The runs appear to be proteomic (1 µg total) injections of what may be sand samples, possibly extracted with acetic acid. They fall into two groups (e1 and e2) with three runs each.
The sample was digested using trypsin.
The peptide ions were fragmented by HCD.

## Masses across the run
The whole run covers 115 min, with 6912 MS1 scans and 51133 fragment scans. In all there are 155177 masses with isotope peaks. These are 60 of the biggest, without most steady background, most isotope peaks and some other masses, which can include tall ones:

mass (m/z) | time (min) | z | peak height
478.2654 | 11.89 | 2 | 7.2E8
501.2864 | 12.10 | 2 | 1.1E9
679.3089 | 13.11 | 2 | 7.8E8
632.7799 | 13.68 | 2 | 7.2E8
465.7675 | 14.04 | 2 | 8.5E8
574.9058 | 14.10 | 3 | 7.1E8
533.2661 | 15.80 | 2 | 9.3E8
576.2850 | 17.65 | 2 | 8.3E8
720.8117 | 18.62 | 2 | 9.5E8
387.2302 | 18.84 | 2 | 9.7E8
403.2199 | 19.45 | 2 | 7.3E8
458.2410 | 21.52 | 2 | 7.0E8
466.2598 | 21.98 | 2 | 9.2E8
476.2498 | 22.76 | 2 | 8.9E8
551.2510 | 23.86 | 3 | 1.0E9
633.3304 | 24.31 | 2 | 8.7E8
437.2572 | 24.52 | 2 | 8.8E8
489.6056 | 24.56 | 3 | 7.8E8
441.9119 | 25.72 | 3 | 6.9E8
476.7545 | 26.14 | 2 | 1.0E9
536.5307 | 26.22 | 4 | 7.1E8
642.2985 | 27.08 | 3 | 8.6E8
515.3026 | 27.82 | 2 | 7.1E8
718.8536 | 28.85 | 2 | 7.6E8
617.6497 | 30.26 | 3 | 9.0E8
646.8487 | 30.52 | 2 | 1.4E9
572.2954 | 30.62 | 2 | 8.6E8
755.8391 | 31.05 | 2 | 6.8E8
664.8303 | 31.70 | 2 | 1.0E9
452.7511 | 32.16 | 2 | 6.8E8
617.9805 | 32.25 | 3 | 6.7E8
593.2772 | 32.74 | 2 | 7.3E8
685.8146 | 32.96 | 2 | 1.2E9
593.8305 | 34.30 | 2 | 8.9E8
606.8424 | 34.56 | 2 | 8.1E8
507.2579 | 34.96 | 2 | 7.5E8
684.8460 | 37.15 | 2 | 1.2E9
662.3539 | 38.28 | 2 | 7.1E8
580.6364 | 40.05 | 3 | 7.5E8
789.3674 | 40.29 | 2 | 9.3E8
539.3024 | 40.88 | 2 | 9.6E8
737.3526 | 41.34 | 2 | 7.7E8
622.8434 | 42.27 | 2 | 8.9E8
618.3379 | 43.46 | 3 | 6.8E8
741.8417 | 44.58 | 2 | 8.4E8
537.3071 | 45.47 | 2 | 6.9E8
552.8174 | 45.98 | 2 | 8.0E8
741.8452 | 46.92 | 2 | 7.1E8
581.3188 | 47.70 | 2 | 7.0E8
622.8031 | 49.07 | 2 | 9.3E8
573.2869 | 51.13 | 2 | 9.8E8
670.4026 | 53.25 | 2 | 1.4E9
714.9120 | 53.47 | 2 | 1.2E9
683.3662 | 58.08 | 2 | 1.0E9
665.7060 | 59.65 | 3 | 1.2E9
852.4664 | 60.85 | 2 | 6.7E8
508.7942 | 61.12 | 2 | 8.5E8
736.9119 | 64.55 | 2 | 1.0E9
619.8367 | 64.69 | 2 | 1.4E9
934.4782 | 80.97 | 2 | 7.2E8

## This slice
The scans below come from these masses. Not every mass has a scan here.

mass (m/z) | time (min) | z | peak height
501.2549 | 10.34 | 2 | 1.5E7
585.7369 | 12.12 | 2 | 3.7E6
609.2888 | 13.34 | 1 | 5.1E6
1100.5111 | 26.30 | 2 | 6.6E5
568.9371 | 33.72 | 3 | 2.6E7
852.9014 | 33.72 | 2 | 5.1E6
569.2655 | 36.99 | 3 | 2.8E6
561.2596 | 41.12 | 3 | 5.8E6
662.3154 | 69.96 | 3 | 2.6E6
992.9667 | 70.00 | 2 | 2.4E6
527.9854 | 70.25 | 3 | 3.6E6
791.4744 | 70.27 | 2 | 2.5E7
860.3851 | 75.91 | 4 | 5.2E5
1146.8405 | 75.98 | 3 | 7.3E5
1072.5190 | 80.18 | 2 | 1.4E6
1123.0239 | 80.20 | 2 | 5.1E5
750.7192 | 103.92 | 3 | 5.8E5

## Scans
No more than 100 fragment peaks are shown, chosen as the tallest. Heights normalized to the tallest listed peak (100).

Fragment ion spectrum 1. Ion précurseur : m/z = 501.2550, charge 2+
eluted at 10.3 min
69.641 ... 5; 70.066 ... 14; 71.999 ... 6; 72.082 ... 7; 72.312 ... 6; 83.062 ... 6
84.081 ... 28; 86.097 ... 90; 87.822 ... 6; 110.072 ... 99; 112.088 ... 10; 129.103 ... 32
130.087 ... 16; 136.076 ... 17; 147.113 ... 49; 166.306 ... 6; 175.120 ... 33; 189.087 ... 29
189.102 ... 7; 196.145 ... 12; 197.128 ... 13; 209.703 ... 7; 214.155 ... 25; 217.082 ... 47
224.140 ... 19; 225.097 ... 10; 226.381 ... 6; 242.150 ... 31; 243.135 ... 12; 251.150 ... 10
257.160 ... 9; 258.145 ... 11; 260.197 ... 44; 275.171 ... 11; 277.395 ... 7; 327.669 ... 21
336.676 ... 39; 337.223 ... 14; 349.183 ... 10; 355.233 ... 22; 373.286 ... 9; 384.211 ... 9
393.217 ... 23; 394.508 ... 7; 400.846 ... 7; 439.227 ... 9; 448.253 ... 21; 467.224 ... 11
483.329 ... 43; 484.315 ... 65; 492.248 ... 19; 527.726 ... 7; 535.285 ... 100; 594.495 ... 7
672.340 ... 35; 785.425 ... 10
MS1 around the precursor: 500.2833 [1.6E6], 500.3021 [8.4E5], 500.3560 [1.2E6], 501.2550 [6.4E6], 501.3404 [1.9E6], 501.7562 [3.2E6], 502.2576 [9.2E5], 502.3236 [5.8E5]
Marked peaks: 535.285 y5; 110.072 imm H; 86.097 imm L/I; 217.082 b2; 336.676 y6++; 672.340 y6; 175.120 y1; 189.087 a2; 393.217 y7++; 448.253 y4; 327.669 y6-H2O++; 492.248 parent-H2O++; 243.135 int(EL); 467.224 b4; 225.097 int(HS); 251.150 int(LH); 349.183 y3; 785.425 y7; 112.088 imm R-NH3; 384.211 y7-H2O++; 72.082 imm V
Hits:
* SELHSVSSR, 99%

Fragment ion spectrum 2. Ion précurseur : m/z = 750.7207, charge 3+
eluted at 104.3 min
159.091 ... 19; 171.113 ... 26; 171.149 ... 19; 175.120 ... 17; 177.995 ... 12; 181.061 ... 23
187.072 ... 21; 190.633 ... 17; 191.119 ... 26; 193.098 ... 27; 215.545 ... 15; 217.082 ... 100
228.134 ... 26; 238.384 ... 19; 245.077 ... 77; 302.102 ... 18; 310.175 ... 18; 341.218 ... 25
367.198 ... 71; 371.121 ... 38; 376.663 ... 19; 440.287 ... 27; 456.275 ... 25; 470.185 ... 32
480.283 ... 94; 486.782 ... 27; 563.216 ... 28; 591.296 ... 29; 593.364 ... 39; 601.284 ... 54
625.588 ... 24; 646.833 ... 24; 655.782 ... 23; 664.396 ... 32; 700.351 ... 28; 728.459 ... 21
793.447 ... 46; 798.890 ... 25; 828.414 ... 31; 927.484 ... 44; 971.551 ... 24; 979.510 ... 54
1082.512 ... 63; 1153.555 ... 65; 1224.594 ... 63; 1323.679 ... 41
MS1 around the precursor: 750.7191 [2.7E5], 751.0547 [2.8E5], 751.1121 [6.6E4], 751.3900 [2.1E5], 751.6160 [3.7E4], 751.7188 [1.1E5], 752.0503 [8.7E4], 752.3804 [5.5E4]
Marked peaks: 217.082 a2; 480.283 y4; 245.077 b2; 367.198 y3; 1153.555 y11; 1082.512 y10; 1224.594 y12; 979.510 y9; 601.284 b6; 793.447 y7; 927.484 b9; 1323.679 y13; 593.364 y5; 371.121 b4-H2O; 470.185 b5-H2O; 664.396 y6; 828.414 b8; 700.351 b7; 440.287 int(VLVQ); 171.113 int(VA); 228.134 int(VQ); 341.218 int(LVQ); 187.072 int(EG); 302.102 b3; 310.175 y2
Hits:
* DEGSVLVQVVAACGEEAILGYK, 99%

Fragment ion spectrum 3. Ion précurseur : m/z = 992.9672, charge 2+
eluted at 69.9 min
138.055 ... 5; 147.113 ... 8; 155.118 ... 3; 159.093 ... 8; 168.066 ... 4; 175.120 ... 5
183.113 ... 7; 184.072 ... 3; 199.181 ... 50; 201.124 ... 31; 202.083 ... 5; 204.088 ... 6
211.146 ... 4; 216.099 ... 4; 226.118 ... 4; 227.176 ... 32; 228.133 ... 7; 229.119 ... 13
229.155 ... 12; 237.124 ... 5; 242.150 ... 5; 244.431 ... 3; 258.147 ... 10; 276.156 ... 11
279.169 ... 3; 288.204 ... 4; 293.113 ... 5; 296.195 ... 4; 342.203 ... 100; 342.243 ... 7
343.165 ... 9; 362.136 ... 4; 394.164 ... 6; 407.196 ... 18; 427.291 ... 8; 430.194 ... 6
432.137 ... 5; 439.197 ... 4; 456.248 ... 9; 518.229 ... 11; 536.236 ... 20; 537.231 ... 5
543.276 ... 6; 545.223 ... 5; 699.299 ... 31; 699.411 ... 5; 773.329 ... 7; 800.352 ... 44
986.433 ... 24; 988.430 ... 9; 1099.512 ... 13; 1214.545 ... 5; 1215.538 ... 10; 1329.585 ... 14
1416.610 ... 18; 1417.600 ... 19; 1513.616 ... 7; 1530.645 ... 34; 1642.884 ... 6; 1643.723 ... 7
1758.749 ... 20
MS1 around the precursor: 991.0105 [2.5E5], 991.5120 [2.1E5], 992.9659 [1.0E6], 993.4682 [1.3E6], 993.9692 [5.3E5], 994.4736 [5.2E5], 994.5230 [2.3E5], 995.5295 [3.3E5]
Marked peaks: 342.203 b3; 199.181 a2; 800.352 y6; 1530.645 y12; 227.176 b2; 201.124 int(LD-CO); 699.299 y5; 986.433 y7; 536.236 y4; 1758.749 y14; 1416.610 y11; 407.196 y3; 1329.585 y10; 1099.512 y8; 229.119 int(LD); 276.156 y2; 518.229 y4-H2O; 258.147 y2-H2O; 456.248 int(LDIN); 159.093 imm W; 147.113 y1; 228.133 int(IN); 1513.616 y12-NH3; 1643.723 y13; 394.164 int(TYE); 430.194 int(DINS); 293.113 int(YE); 1214.545 y9; 432.137 int(NSDD); 202.083 int(NS); 184.072 int(NS-H2O)
Hits:
* ILDINSDDLWTYEMEK, 99%

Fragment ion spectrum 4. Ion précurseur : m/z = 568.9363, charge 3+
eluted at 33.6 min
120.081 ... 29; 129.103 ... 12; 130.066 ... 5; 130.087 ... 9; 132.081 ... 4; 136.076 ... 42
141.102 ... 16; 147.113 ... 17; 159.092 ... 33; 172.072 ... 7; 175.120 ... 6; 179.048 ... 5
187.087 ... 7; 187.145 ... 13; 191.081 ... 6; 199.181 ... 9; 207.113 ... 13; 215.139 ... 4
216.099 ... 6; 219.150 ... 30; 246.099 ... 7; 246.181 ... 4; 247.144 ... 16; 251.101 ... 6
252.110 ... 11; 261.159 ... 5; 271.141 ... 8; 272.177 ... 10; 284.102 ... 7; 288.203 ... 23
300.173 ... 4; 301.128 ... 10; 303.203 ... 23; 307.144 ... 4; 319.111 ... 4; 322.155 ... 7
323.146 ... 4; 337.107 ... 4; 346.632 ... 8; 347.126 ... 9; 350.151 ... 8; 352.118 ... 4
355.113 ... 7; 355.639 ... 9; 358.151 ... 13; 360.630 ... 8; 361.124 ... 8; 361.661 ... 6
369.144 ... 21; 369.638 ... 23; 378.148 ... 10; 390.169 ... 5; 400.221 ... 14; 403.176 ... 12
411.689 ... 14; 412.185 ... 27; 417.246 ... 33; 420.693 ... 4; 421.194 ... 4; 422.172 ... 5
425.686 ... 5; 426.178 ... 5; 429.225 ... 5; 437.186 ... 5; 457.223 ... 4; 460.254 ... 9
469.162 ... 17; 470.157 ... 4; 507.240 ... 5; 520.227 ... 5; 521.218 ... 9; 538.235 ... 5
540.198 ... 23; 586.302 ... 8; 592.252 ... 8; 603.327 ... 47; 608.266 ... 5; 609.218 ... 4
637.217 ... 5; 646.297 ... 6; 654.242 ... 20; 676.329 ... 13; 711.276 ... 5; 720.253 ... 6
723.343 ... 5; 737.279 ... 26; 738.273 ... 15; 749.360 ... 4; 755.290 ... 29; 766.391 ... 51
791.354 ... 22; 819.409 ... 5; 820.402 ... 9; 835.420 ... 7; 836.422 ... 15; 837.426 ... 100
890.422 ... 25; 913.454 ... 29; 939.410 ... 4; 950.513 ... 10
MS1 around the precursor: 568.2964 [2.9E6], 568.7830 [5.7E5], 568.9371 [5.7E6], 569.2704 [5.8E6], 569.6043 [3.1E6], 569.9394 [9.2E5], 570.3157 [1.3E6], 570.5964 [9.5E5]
Marked peaks: 837.426 y7; 766.391 y6; 603.327 y5; 136.076 imm Y; 159.092 imm W; 417.246 y4; 755.290 b7; 737.279 b7-H2O; 369.638 b7-NH3++; 540.198 b5; 303.203 y3; 369.144 b7-H2O++; 654.242 b6; 147.113 y1; 469.162 b4; 400.221 y4-NH3; 358.151 int(WNG); 187.145 int(TL-CO); 129.103 y1-H2O; 252.110 int(HN); 301.128 int(WN); 950.513 y8; 378.148 b7++; 130.087 y1-NH3; 820.402 y7-NH3; 521.218 int(YWNG); 271.141 int(NGV); 586.302 y5-NH3; 350.151 int(YW); 322.155 int(YW-CO); 172.072 int(NG); 216.099 int(NT); 637.217 b6-NH3; 426.178 b8-NH3++; 425.686 b8-H2O++; 457.223 int(WNGV); 323.146 int(HNA); 319.111 b6-NH3++; 337.107 b3-H2O; 246.181 y2; 215.139 int(TL); 939.410 b9; 749.360 y6-NH3
Hits:
* GC[Carbamidomethyl]HNANTLAYWNGVK, 99%

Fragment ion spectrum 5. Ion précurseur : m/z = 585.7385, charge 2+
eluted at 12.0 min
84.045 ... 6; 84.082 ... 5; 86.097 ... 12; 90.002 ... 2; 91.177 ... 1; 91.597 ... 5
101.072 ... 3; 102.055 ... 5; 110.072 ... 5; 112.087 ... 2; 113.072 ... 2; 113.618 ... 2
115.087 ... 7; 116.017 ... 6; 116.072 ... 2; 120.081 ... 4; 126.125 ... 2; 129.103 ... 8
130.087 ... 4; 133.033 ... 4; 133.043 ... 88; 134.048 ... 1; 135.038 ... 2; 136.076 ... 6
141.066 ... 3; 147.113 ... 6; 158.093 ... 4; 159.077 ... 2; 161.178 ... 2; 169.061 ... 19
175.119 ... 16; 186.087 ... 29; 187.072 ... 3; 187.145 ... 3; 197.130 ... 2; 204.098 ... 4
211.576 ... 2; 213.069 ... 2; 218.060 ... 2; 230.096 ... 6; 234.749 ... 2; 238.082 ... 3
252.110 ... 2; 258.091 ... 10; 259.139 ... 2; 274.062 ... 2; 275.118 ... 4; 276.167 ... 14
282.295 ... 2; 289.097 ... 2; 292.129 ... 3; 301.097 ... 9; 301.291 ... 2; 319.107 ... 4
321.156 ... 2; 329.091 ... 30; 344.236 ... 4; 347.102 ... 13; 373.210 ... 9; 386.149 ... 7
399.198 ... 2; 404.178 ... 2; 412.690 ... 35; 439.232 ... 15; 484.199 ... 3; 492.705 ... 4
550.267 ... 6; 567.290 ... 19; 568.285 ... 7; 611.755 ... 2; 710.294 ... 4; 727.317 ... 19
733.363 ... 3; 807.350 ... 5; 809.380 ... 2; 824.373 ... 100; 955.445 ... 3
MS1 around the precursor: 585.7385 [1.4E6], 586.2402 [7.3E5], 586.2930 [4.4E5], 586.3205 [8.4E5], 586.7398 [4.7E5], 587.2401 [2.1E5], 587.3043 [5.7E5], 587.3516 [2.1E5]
Marked peaks: 824.373 y6; 133.043 imm C(cam); 412.690 y6++; 329.091 b3-H2O; 169.061 b2-H2O; 567.290 y4; 727.317 y5; 175.119 y1; 439.232 y3; 276.167 y2; 347.102 b3; 258.091 int(C[Carbamidomethyl]P); 386.149 int(PC[Carbamidomethyl]Q); 230.096 int(C[Carbamidomethyl]P-CO); 84.045 imm E-H2O; 550.267 y4-NH3; 136.076 imm Y; 102.055 a1; 807.350 y6-NH3; 319.107 a3; 492.705 y7++; 710.294 y5-NH3; 158.093 y1-NH3; 101.072 imm Q; 187.072 b2; 292.129 int(QY); 404.178 y6-NH3++; 289.097 int(C[Carbamidomethyl]Q); 259.139 y2-NH3; 159.077 a2; 112.087 imm R-NH3; 218.060 int(GC[Carbamidomethyl]); 134.048 imm C(cam) M+1
Hits:
* EGC[Carbamidomethyl]PC[Carbamidomethyl]QYTR, 99%

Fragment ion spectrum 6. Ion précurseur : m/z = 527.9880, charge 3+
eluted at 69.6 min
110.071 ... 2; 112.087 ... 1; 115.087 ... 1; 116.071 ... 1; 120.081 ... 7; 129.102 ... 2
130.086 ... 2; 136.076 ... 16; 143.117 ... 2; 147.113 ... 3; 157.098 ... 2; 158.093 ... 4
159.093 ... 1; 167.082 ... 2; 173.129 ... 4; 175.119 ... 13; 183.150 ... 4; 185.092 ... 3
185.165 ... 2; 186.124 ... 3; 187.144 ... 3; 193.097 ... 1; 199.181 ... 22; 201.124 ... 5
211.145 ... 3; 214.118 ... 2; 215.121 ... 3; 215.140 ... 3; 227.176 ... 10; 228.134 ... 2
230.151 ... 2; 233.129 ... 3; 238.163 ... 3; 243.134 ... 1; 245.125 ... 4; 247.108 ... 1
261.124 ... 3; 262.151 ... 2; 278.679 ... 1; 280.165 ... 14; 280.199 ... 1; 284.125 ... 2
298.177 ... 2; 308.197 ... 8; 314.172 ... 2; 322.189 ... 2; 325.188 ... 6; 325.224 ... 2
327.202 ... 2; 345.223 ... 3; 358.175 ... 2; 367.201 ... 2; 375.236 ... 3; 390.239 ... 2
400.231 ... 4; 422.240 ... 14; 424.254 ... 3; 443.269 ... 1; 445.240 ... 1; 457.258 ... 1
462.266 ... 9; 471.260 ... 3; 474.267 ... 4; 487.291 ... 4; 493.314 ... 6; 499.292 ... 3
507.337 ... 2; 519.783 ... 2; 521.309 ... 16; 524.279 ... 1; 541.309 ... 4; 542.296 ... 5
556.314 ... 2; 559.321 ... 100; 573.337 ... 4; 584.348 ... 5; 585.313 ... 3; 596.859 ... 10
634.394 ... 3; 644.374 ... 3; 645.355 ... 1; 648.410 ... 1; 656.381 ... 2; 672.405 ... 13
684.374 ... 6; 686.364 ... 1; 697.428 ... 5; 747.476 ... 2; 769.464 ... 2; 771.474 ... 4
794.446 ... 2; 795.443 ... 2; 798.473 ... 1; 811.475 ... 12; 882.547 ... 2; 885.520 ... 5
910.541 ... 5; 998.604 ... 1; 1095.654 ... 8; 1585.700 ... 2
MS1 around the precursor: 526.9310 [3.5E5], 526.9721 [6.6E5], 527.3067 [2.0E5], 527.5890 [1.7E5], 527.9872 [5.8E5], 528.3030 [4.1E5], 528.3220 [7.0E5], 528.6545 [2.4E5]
Marked peaks: 559.321 y5; 199.181 a2; 136.076 imm Y; 521.309 int(PPINV); 280.165 y5++; 422.240 int(PPIN); 175.119 y1; 672.405 y6; 811.475 b7; 596.859 y11++; 227.176 b2; 462.266 y4; 308.197 int(PPI); 1095.654 y10; 325.188 int(PIN); 885.520 y8; 542.296 y5-NH3; 584.348 b5; 697.428 b6; 910.541 b8; 201.124 int(SL); 183.150 int(PI-CO); 158.093 y1-NH3; 173.129 int(SL-CO); 245.125 y2-NH3; 541.309 y5-H2O; 771.474 y7; 487.291 b4; 634.394 int(PPINVL); 375.236 y3; 471.260 int(IYPP); 233.129 int(YP-CO); 211.145 int(PI); 186.124 int(NV-CO); 424.254 int(PINV); 261.124 int(YP); 185.092 int(PS); 167.082 int(PS-H2O); 157.098 int(PS-CO); 298.177 int(LPS); 214.118 int(NV); 882.547 a8; 262.151 y2; 327.202 int(INV); 228.134 int(IN); 794.446 b7-NH3; 390.239 b3; 358.175 int(YPP); 445.240 y4-NH3; 998.604 y9; 112.087 imm R-NH3
Hits:
* LIYPPINVLPSLSR, 90%

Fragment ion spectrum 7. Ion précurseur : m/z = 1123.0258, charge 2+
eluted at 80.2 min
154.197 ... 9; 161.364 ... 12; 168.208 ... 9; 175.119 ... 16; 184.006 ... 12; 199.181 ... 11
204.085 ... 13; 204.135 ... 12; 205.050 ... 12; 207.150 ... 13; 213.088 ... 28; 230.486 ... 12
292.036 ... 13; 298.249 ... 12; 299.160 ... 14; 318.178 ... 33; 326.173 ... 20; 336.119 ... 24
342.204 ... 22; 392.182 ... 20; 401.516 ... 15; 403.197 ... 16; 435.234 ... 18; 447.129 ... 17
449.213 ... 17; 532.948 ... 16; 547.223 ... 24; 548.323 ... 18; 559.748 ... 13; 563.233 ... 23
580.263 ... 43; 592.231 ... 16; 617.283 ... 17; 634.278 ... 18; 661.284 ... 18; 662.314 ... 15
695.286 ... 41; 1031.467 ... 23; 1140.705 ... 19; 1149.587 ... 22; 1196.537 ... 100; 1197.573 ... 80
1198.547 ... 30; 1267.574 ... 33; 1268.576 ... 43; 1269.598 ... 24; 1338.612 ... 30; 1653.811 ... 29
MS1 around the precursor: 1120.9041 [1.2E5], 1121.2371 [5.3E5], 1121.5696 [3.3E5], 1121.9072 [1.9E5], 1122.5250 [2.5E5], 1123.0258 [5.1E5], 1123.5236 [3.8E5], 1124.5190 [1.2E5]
Marked peaks: 1196.537 y11; 580.263 y5; 1268.576 y12 M+1; 695.286 y6; 1267.574 y12; 318.178 y3; 1338.612 y13; 213.088 b2-H2O; 336.119 int(YDG); 563.233 y5-NH3; 1031.467 b10-NH3; 326.173 b3-H2O; 392.182 int(IYD); 661.284 b6-H2O; 449.213 y4; 403.197 int(PSAF); 204.135 y2
Hits:
* ETIYDGLNAAPSAFVDMMNGK as its M+1 isotope, 85%

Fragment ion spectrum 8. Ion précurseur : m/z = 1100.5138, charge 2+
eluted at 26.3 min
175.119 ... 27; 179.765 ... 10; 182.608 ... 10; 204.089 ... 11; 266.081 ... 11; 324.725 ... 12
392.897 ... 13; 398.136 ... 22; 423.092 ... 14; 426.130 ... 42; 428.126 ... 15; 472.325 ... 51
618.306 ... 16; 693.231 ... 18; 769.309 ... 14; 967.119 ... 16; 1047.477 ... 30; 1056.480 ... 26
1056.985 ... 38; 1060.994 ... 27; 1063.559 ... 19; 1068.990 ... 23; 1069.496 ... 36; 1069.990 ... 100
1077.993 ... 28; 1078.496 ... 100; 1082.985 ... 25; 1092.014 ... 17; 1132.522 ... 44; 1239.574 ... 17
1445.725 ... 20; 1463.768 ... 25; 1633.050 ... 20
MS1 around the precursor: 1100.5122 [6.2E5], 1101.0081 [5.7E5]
Marked peaks: nothing assigned
Hits: unidentified

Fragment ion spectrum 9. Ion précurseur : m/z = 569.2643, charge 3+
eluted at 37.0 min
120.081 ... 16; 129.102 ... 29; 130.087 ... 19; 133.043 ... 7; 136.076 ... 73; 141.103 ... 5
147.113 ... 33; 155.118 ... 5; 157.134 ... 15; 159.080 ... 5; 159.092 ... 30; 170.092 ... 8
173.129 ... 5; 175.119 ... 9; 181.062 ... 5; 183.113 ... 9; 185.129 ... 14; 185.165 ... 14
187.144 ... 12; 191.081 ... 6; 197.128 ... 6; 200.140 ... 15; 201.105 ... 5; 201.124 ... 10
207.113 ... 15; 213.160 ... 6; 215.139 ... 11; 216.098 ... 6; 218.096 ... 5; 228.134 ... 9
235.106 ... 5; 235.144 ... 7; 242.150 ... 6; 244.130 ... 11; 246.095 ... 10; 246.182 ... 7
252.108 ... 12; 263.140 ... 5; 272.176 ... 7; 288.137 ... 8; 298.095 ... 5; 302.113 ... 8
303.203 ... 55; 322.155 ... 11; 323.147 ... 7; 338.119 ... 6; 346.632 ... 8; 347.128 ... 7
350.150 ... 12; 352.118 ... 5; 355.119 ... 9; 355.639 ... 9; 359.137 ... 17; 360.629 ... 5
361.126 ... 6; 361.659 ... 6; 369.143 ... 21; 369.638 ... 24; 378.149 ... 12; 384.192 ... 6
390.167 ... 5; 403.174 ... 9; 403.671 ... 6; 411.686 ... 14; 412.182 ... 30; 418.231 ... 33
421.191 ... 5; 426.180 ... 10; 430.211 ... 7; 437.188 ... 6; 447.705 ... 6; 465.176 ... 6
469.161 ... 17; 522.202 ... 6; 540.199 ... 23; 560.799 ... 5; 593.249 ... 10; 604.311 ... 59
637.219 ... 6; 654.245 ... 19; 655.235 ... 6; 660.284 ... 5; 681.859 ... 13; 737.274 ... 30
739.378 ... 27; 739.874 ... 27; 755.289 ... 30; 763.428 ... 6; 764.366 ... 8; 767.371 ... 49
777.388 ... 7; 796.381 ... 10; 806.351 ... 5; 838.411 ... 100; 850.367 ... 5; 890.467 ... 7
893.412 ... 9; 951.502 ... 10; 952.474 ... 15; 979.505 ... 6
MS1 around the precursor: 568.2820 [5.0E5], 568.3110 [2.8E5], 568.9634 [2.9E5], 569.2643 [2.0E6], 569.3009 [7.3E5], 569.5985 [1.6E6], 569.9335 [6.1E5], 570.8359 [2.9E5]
Relative to scan 4, this peptide measures about 0.98 Da heavier. The peaks in common include scan 4's b4, b5, b6, b7, b7++, y1, y2 and y3. Shifted by that mass: scan 4's y4 to 418.231, y5 to 604.311, y6 to 767.371, y7 to 838.411, y8 to 951.502.
Marked peaks: 838.411 y7; 136.076 imm Y; 604.311 y5; 303.203 y3; 767.371 y6; 418.231 y4; 147.113 y1; 159.092 imm W; 737.274 b7-H2O; 755.289 b7; 129.102 y1-H2O; 369.638 b7-NH3++; 540.199 b5; 369.143 b7-H2O++; 130.087 y1-NH3; 654.245 b6; 469.161 b4; 359.137 int(WN[Deamidated]G); 157.134 int(LA-CO); 207.113 int(AY-CO); 185.129 int(LA); 378.149 b7++; 252.108 int(HN); 187.144 int(TL-CO); 350.150 int(YW); 215.139 int(TL); 322.155 int(YW-CO); 426.180 b8-NH3++; 951.502 y8; 355.119 b3; 302.113 int(WN[Deamidated]); 323.147 int(HNA); 246.182 y2; 133.043 imm C(cam); 465.176 int(YWN[Deamidated]); 522.202 int(YWN[Deamidated]G); 437.188 int(HNAN); 637.219 b6-NH3; 384.192 y6++; 216.098 int(NT); 197.128 int(TL-H2O); 201.105 y4-NH3++; 235.106 int(AY); 421.191 int(AYW); 298.095 int(C[Carbamidomethyl]H); 850.367 b8-H2O
Hits:
* GC[Carbamidomethyl]HNANTLAYWN[Deamidated]GVK, 99%

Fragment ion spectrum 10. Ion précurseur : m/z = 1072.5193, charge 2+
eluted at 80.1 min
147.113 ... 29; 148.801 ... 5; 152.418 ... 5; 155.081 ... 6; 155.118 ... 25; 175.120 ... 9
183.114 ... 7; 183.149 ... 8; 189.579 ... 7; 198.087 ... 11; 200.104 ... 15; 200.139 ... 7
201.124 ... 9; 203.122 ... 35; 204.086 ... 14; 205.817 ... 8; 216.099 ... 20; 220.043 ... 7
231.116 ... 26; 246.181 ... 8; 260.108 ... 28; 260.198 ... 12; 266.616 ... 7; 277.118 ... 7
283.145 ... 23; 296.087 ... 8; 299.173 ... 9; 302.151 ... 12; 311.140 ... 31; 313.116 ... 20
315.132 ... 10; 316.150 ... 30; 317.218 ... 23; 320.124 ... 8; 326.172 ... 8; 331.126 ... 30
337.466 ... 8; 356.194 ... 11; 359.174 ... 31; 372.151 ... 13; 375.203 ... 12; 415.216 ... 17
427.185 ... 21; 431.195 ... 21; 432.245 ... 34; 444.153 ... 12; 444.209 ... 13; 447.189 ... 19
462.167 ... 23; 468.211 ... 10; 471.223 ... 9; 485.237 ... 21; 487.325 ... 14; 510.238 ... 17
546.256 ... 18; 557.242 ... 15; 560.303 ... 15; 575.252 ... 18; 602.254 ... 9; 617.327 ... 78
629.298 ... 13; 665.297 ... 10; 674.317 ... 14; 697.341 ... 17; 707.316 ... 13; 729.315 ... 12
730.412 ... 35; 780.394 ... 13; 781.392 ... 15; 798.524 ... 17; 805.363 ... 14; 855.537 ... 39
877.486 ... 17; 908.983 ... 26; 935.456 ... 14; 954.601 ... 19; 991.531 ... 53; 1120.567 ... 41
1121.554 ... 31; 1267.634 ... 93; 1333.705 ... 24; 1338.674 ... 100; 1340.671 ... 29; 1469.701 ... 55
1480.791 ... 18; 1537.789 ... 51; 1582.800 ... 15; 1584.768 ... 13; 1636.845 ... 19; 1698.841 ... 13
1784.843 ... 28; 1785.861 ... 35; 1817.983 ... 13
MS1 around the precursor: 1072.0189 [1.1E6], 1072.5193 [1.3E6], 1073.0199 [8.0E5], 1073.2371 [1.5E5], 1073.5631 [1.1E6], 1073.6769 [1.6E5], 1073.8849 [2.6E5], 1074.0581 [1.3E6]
Marked peaks: 1338.674 y12; 1267.634 y11; 617.327 y6; 1469.701 y13; 991.531 y9; 1120.567 y10; 1785.861 y16 M+1; 730.412 y7; 203.122 a2; 432.245 y4; 359.174 b3; 316.150 int(SDL); 331.126 int(QSD); 147.113 y1; 1784.843 y16; 231.116 b2; 317.218 y3; 462.167 int(MQSD); 431.195 int(DLMA); 313.116 int(QSD-H2O); 447.189 int(SDLM); 415.216 y4-NH3; 877.486 y8; 1582.800 y14; 560.303 y5; 805.363 b7; 674.317 b6; 444.209 int(QSDL); 372.151 int(GQDA); 375.203 int(NFL); 315.132 int(QDA); 299.173 int(LGQ); 246.181 y2
Hits:
* VMQSDLMAFENFLGQDAVK as its M+1 isotope, 99%

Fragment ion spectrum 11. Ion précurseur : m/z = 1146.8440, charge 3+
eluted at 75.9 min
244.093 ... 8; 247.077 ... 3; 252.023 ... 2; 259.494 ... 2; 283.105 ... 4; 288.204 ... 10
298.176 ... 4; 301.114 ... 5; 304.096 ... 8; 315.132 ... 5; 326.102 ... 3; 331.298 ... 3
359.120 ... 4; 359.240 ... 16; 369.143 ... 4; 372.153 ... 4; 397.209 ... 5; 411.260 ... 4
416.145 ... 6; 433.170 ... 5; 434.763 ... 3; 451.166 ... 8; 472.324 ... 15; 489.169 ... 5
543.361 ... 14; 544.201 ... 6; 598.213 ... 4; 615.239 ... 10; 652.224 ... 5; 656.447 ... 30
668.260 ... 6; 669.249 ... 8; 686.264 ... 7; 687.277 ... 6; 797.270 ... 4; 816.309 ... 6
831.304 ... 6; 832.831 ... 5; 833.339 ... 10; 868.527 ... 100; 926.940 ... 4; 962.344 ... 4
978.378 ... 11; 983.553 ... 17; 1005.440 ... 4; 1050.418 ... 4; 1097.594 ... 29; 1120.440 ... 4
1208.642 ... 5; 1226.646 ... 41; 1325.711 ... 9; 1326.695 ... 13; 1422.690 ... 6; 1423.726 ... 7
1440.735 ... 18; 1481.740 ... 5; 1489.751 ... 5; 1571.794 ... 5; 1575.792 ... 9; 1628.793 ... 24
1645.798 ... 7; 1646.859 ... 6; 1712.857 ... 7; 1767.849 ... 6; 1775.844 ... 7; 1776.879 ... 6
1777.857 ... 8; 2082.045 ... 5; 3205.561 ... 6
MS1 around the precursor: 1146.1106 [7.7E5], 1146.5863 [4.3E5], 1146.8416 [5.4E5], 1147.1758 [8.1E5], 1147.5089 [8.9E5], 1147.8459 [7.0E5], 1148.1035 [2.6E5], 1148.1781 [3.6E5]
Marked peaks: 868.527 y8; 1226.646 y11; 656.447 y6; 1097.594 y10; 1628.793 y15; 1440.735 y13; 983.553 y9; 359.240 y3; 472.324 y4; 543.361 y5; 615.239 b6; 288.204 y2; 833.339 b8; 1325.711 y12; 669.249 b7-NH3; 244.093 b2; 304.096 int(GMD); 451.166 int(FGMD); 1775.844 y16; 668.260 b7-H2O; 544.201 b5; 816.309 b8-NH3; 416.145 b4; 1208.642 y11-H2O; 1571.794 y14; 301.114 int(DGQ); 397.209 int(PDLA); 372.153 int(DGQA); 359.120 b3; 598.213 b6-NH3; 434.763 y8++; 247.077 int(MD)
Hits:
* NEDGQAAFGGGGNGMDNAFGMDVENDPDLALALR, 99%

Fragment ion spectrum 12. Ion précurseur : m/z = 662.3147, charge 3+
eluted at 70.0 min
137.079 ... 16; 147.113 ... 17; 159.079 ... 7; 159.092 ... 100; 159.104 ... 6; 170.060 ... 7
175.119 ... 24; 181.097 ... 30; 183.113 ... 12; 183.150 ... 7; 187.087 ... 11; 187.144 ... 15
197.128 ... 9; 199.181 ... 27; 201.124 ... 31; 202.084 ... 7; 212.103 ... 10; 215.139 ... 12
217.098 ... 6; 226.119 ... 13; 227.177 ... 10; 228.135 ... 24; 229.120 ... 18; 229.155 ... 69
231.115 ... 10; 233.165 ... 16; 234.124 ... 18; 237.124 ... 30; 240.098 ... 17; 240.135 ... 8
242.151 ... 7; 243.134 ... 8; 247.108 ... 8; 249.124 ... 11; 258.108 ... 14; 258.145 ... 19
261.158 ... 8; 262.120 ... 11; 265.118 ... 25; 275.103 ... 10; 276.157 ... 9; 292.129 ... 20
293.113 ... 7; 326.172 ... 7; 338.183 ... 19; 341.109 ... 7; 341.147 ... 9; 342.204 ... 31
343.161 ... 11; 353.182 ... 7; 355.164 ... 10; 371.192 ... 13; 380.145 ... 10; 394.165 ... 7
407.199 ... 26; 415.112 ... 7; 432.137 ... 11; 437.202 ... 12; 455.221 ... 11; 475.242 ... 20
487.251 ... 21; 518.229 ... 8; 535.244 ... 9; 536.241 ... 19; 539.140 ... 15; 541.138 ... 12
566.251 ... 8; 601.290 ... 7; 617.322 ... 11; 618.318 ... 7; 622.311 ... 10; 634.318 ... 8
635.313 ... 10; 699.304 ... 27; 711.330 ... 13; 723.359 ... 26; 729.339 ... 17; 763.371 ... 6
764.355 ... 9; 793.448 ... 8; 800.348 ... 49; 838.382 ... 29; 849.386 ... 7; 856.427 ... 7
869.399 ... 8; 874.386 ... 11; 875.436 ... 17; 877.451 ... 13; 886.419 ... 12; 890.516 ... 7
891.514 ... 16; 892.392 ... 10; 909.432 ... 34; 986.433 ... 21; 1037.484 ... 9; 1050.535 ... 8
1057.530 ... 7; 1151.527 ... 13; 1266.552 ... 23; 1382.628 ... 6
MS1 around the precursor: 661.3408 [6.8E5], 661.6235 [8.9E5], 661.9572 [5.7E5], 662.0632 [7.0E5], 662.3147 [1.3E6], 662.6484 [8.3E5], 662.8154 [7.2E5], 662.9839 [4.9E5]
The same neutral mass as scan 3, at another charge and at about the same time. Shared peaks include that scan's b3, y1, y2, y3, y4, y5, y6 and y7.
Marked peaks: 159.092 imm W; 800.348 y6; 342.204 b3; 199.181 a2; 699.304 y5; 407.199 y3; 986.433 y7; 536.241 y4; 258.145 y2-H2O; 147.113 y1; 886.419 b8; 343.161 int(DIN); 432.137 int(NSDD); 227.177 b2; 276.157 y2; 341.147 y5-H2O++; 869.399 b8-NH3; 518.229 y4-H2O; 394.165 int(TYE)
Hits:
* ILDINSDDLWTYEMEK, 99%
Looks chimeric with: TYDLGSLNIQLEFPNEK/3 at m/z 661.00, with 265.118 b2; 380.145 b3; 487.251 y4; 634.318 y5; 763.371 y6

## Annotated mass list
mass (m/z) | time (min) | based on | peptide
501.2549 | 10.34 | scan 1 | SELHSVSSR
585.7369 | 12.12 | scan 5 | EGC[Carbamidomethyl]PC[Carbamidomethyl]QYTR
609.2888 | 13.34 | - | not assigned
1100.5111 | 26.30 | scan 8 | not assigned
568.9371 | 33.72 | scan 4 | GC[Carbamidomethyl]HNANTLAYWNGVK
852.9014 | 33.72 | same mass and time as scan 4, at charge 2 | GC[Carbamidomethyl]HNANTLAYWNGVK
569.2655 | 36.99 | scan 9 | GC[Carbamidomethyl]HNANTLAYWN[Deamidated]GVK
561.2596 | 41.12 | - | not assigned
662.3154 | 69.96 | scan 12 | ILDINSDDLWTYEMEK
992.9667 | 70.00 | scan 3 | ILDINSDDLWTYEMEK
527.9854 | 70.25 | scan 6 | LIYPPINVLPSLSR
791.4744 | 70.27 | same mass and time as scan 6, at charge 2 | LIYPPINVLPSLSR
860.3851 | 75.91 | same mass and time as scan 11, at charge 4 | NEDGQAAFGGGGNGMDNAFGMDVENDPDLALALR
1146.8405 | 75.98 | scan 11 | NEDGQAAFGGGGNGMDNAFGMDVENDPDLALALR
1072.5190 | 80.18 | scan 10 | VMQSDLMAFENFLGQDAVK as its M+1 isotope
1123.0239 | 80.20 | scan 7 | ETIYDGLNAAPSAFVDMMNGK as its M+1 isotope
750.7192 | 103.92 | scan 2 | DEGSVLVQVVAACGEEAILGYK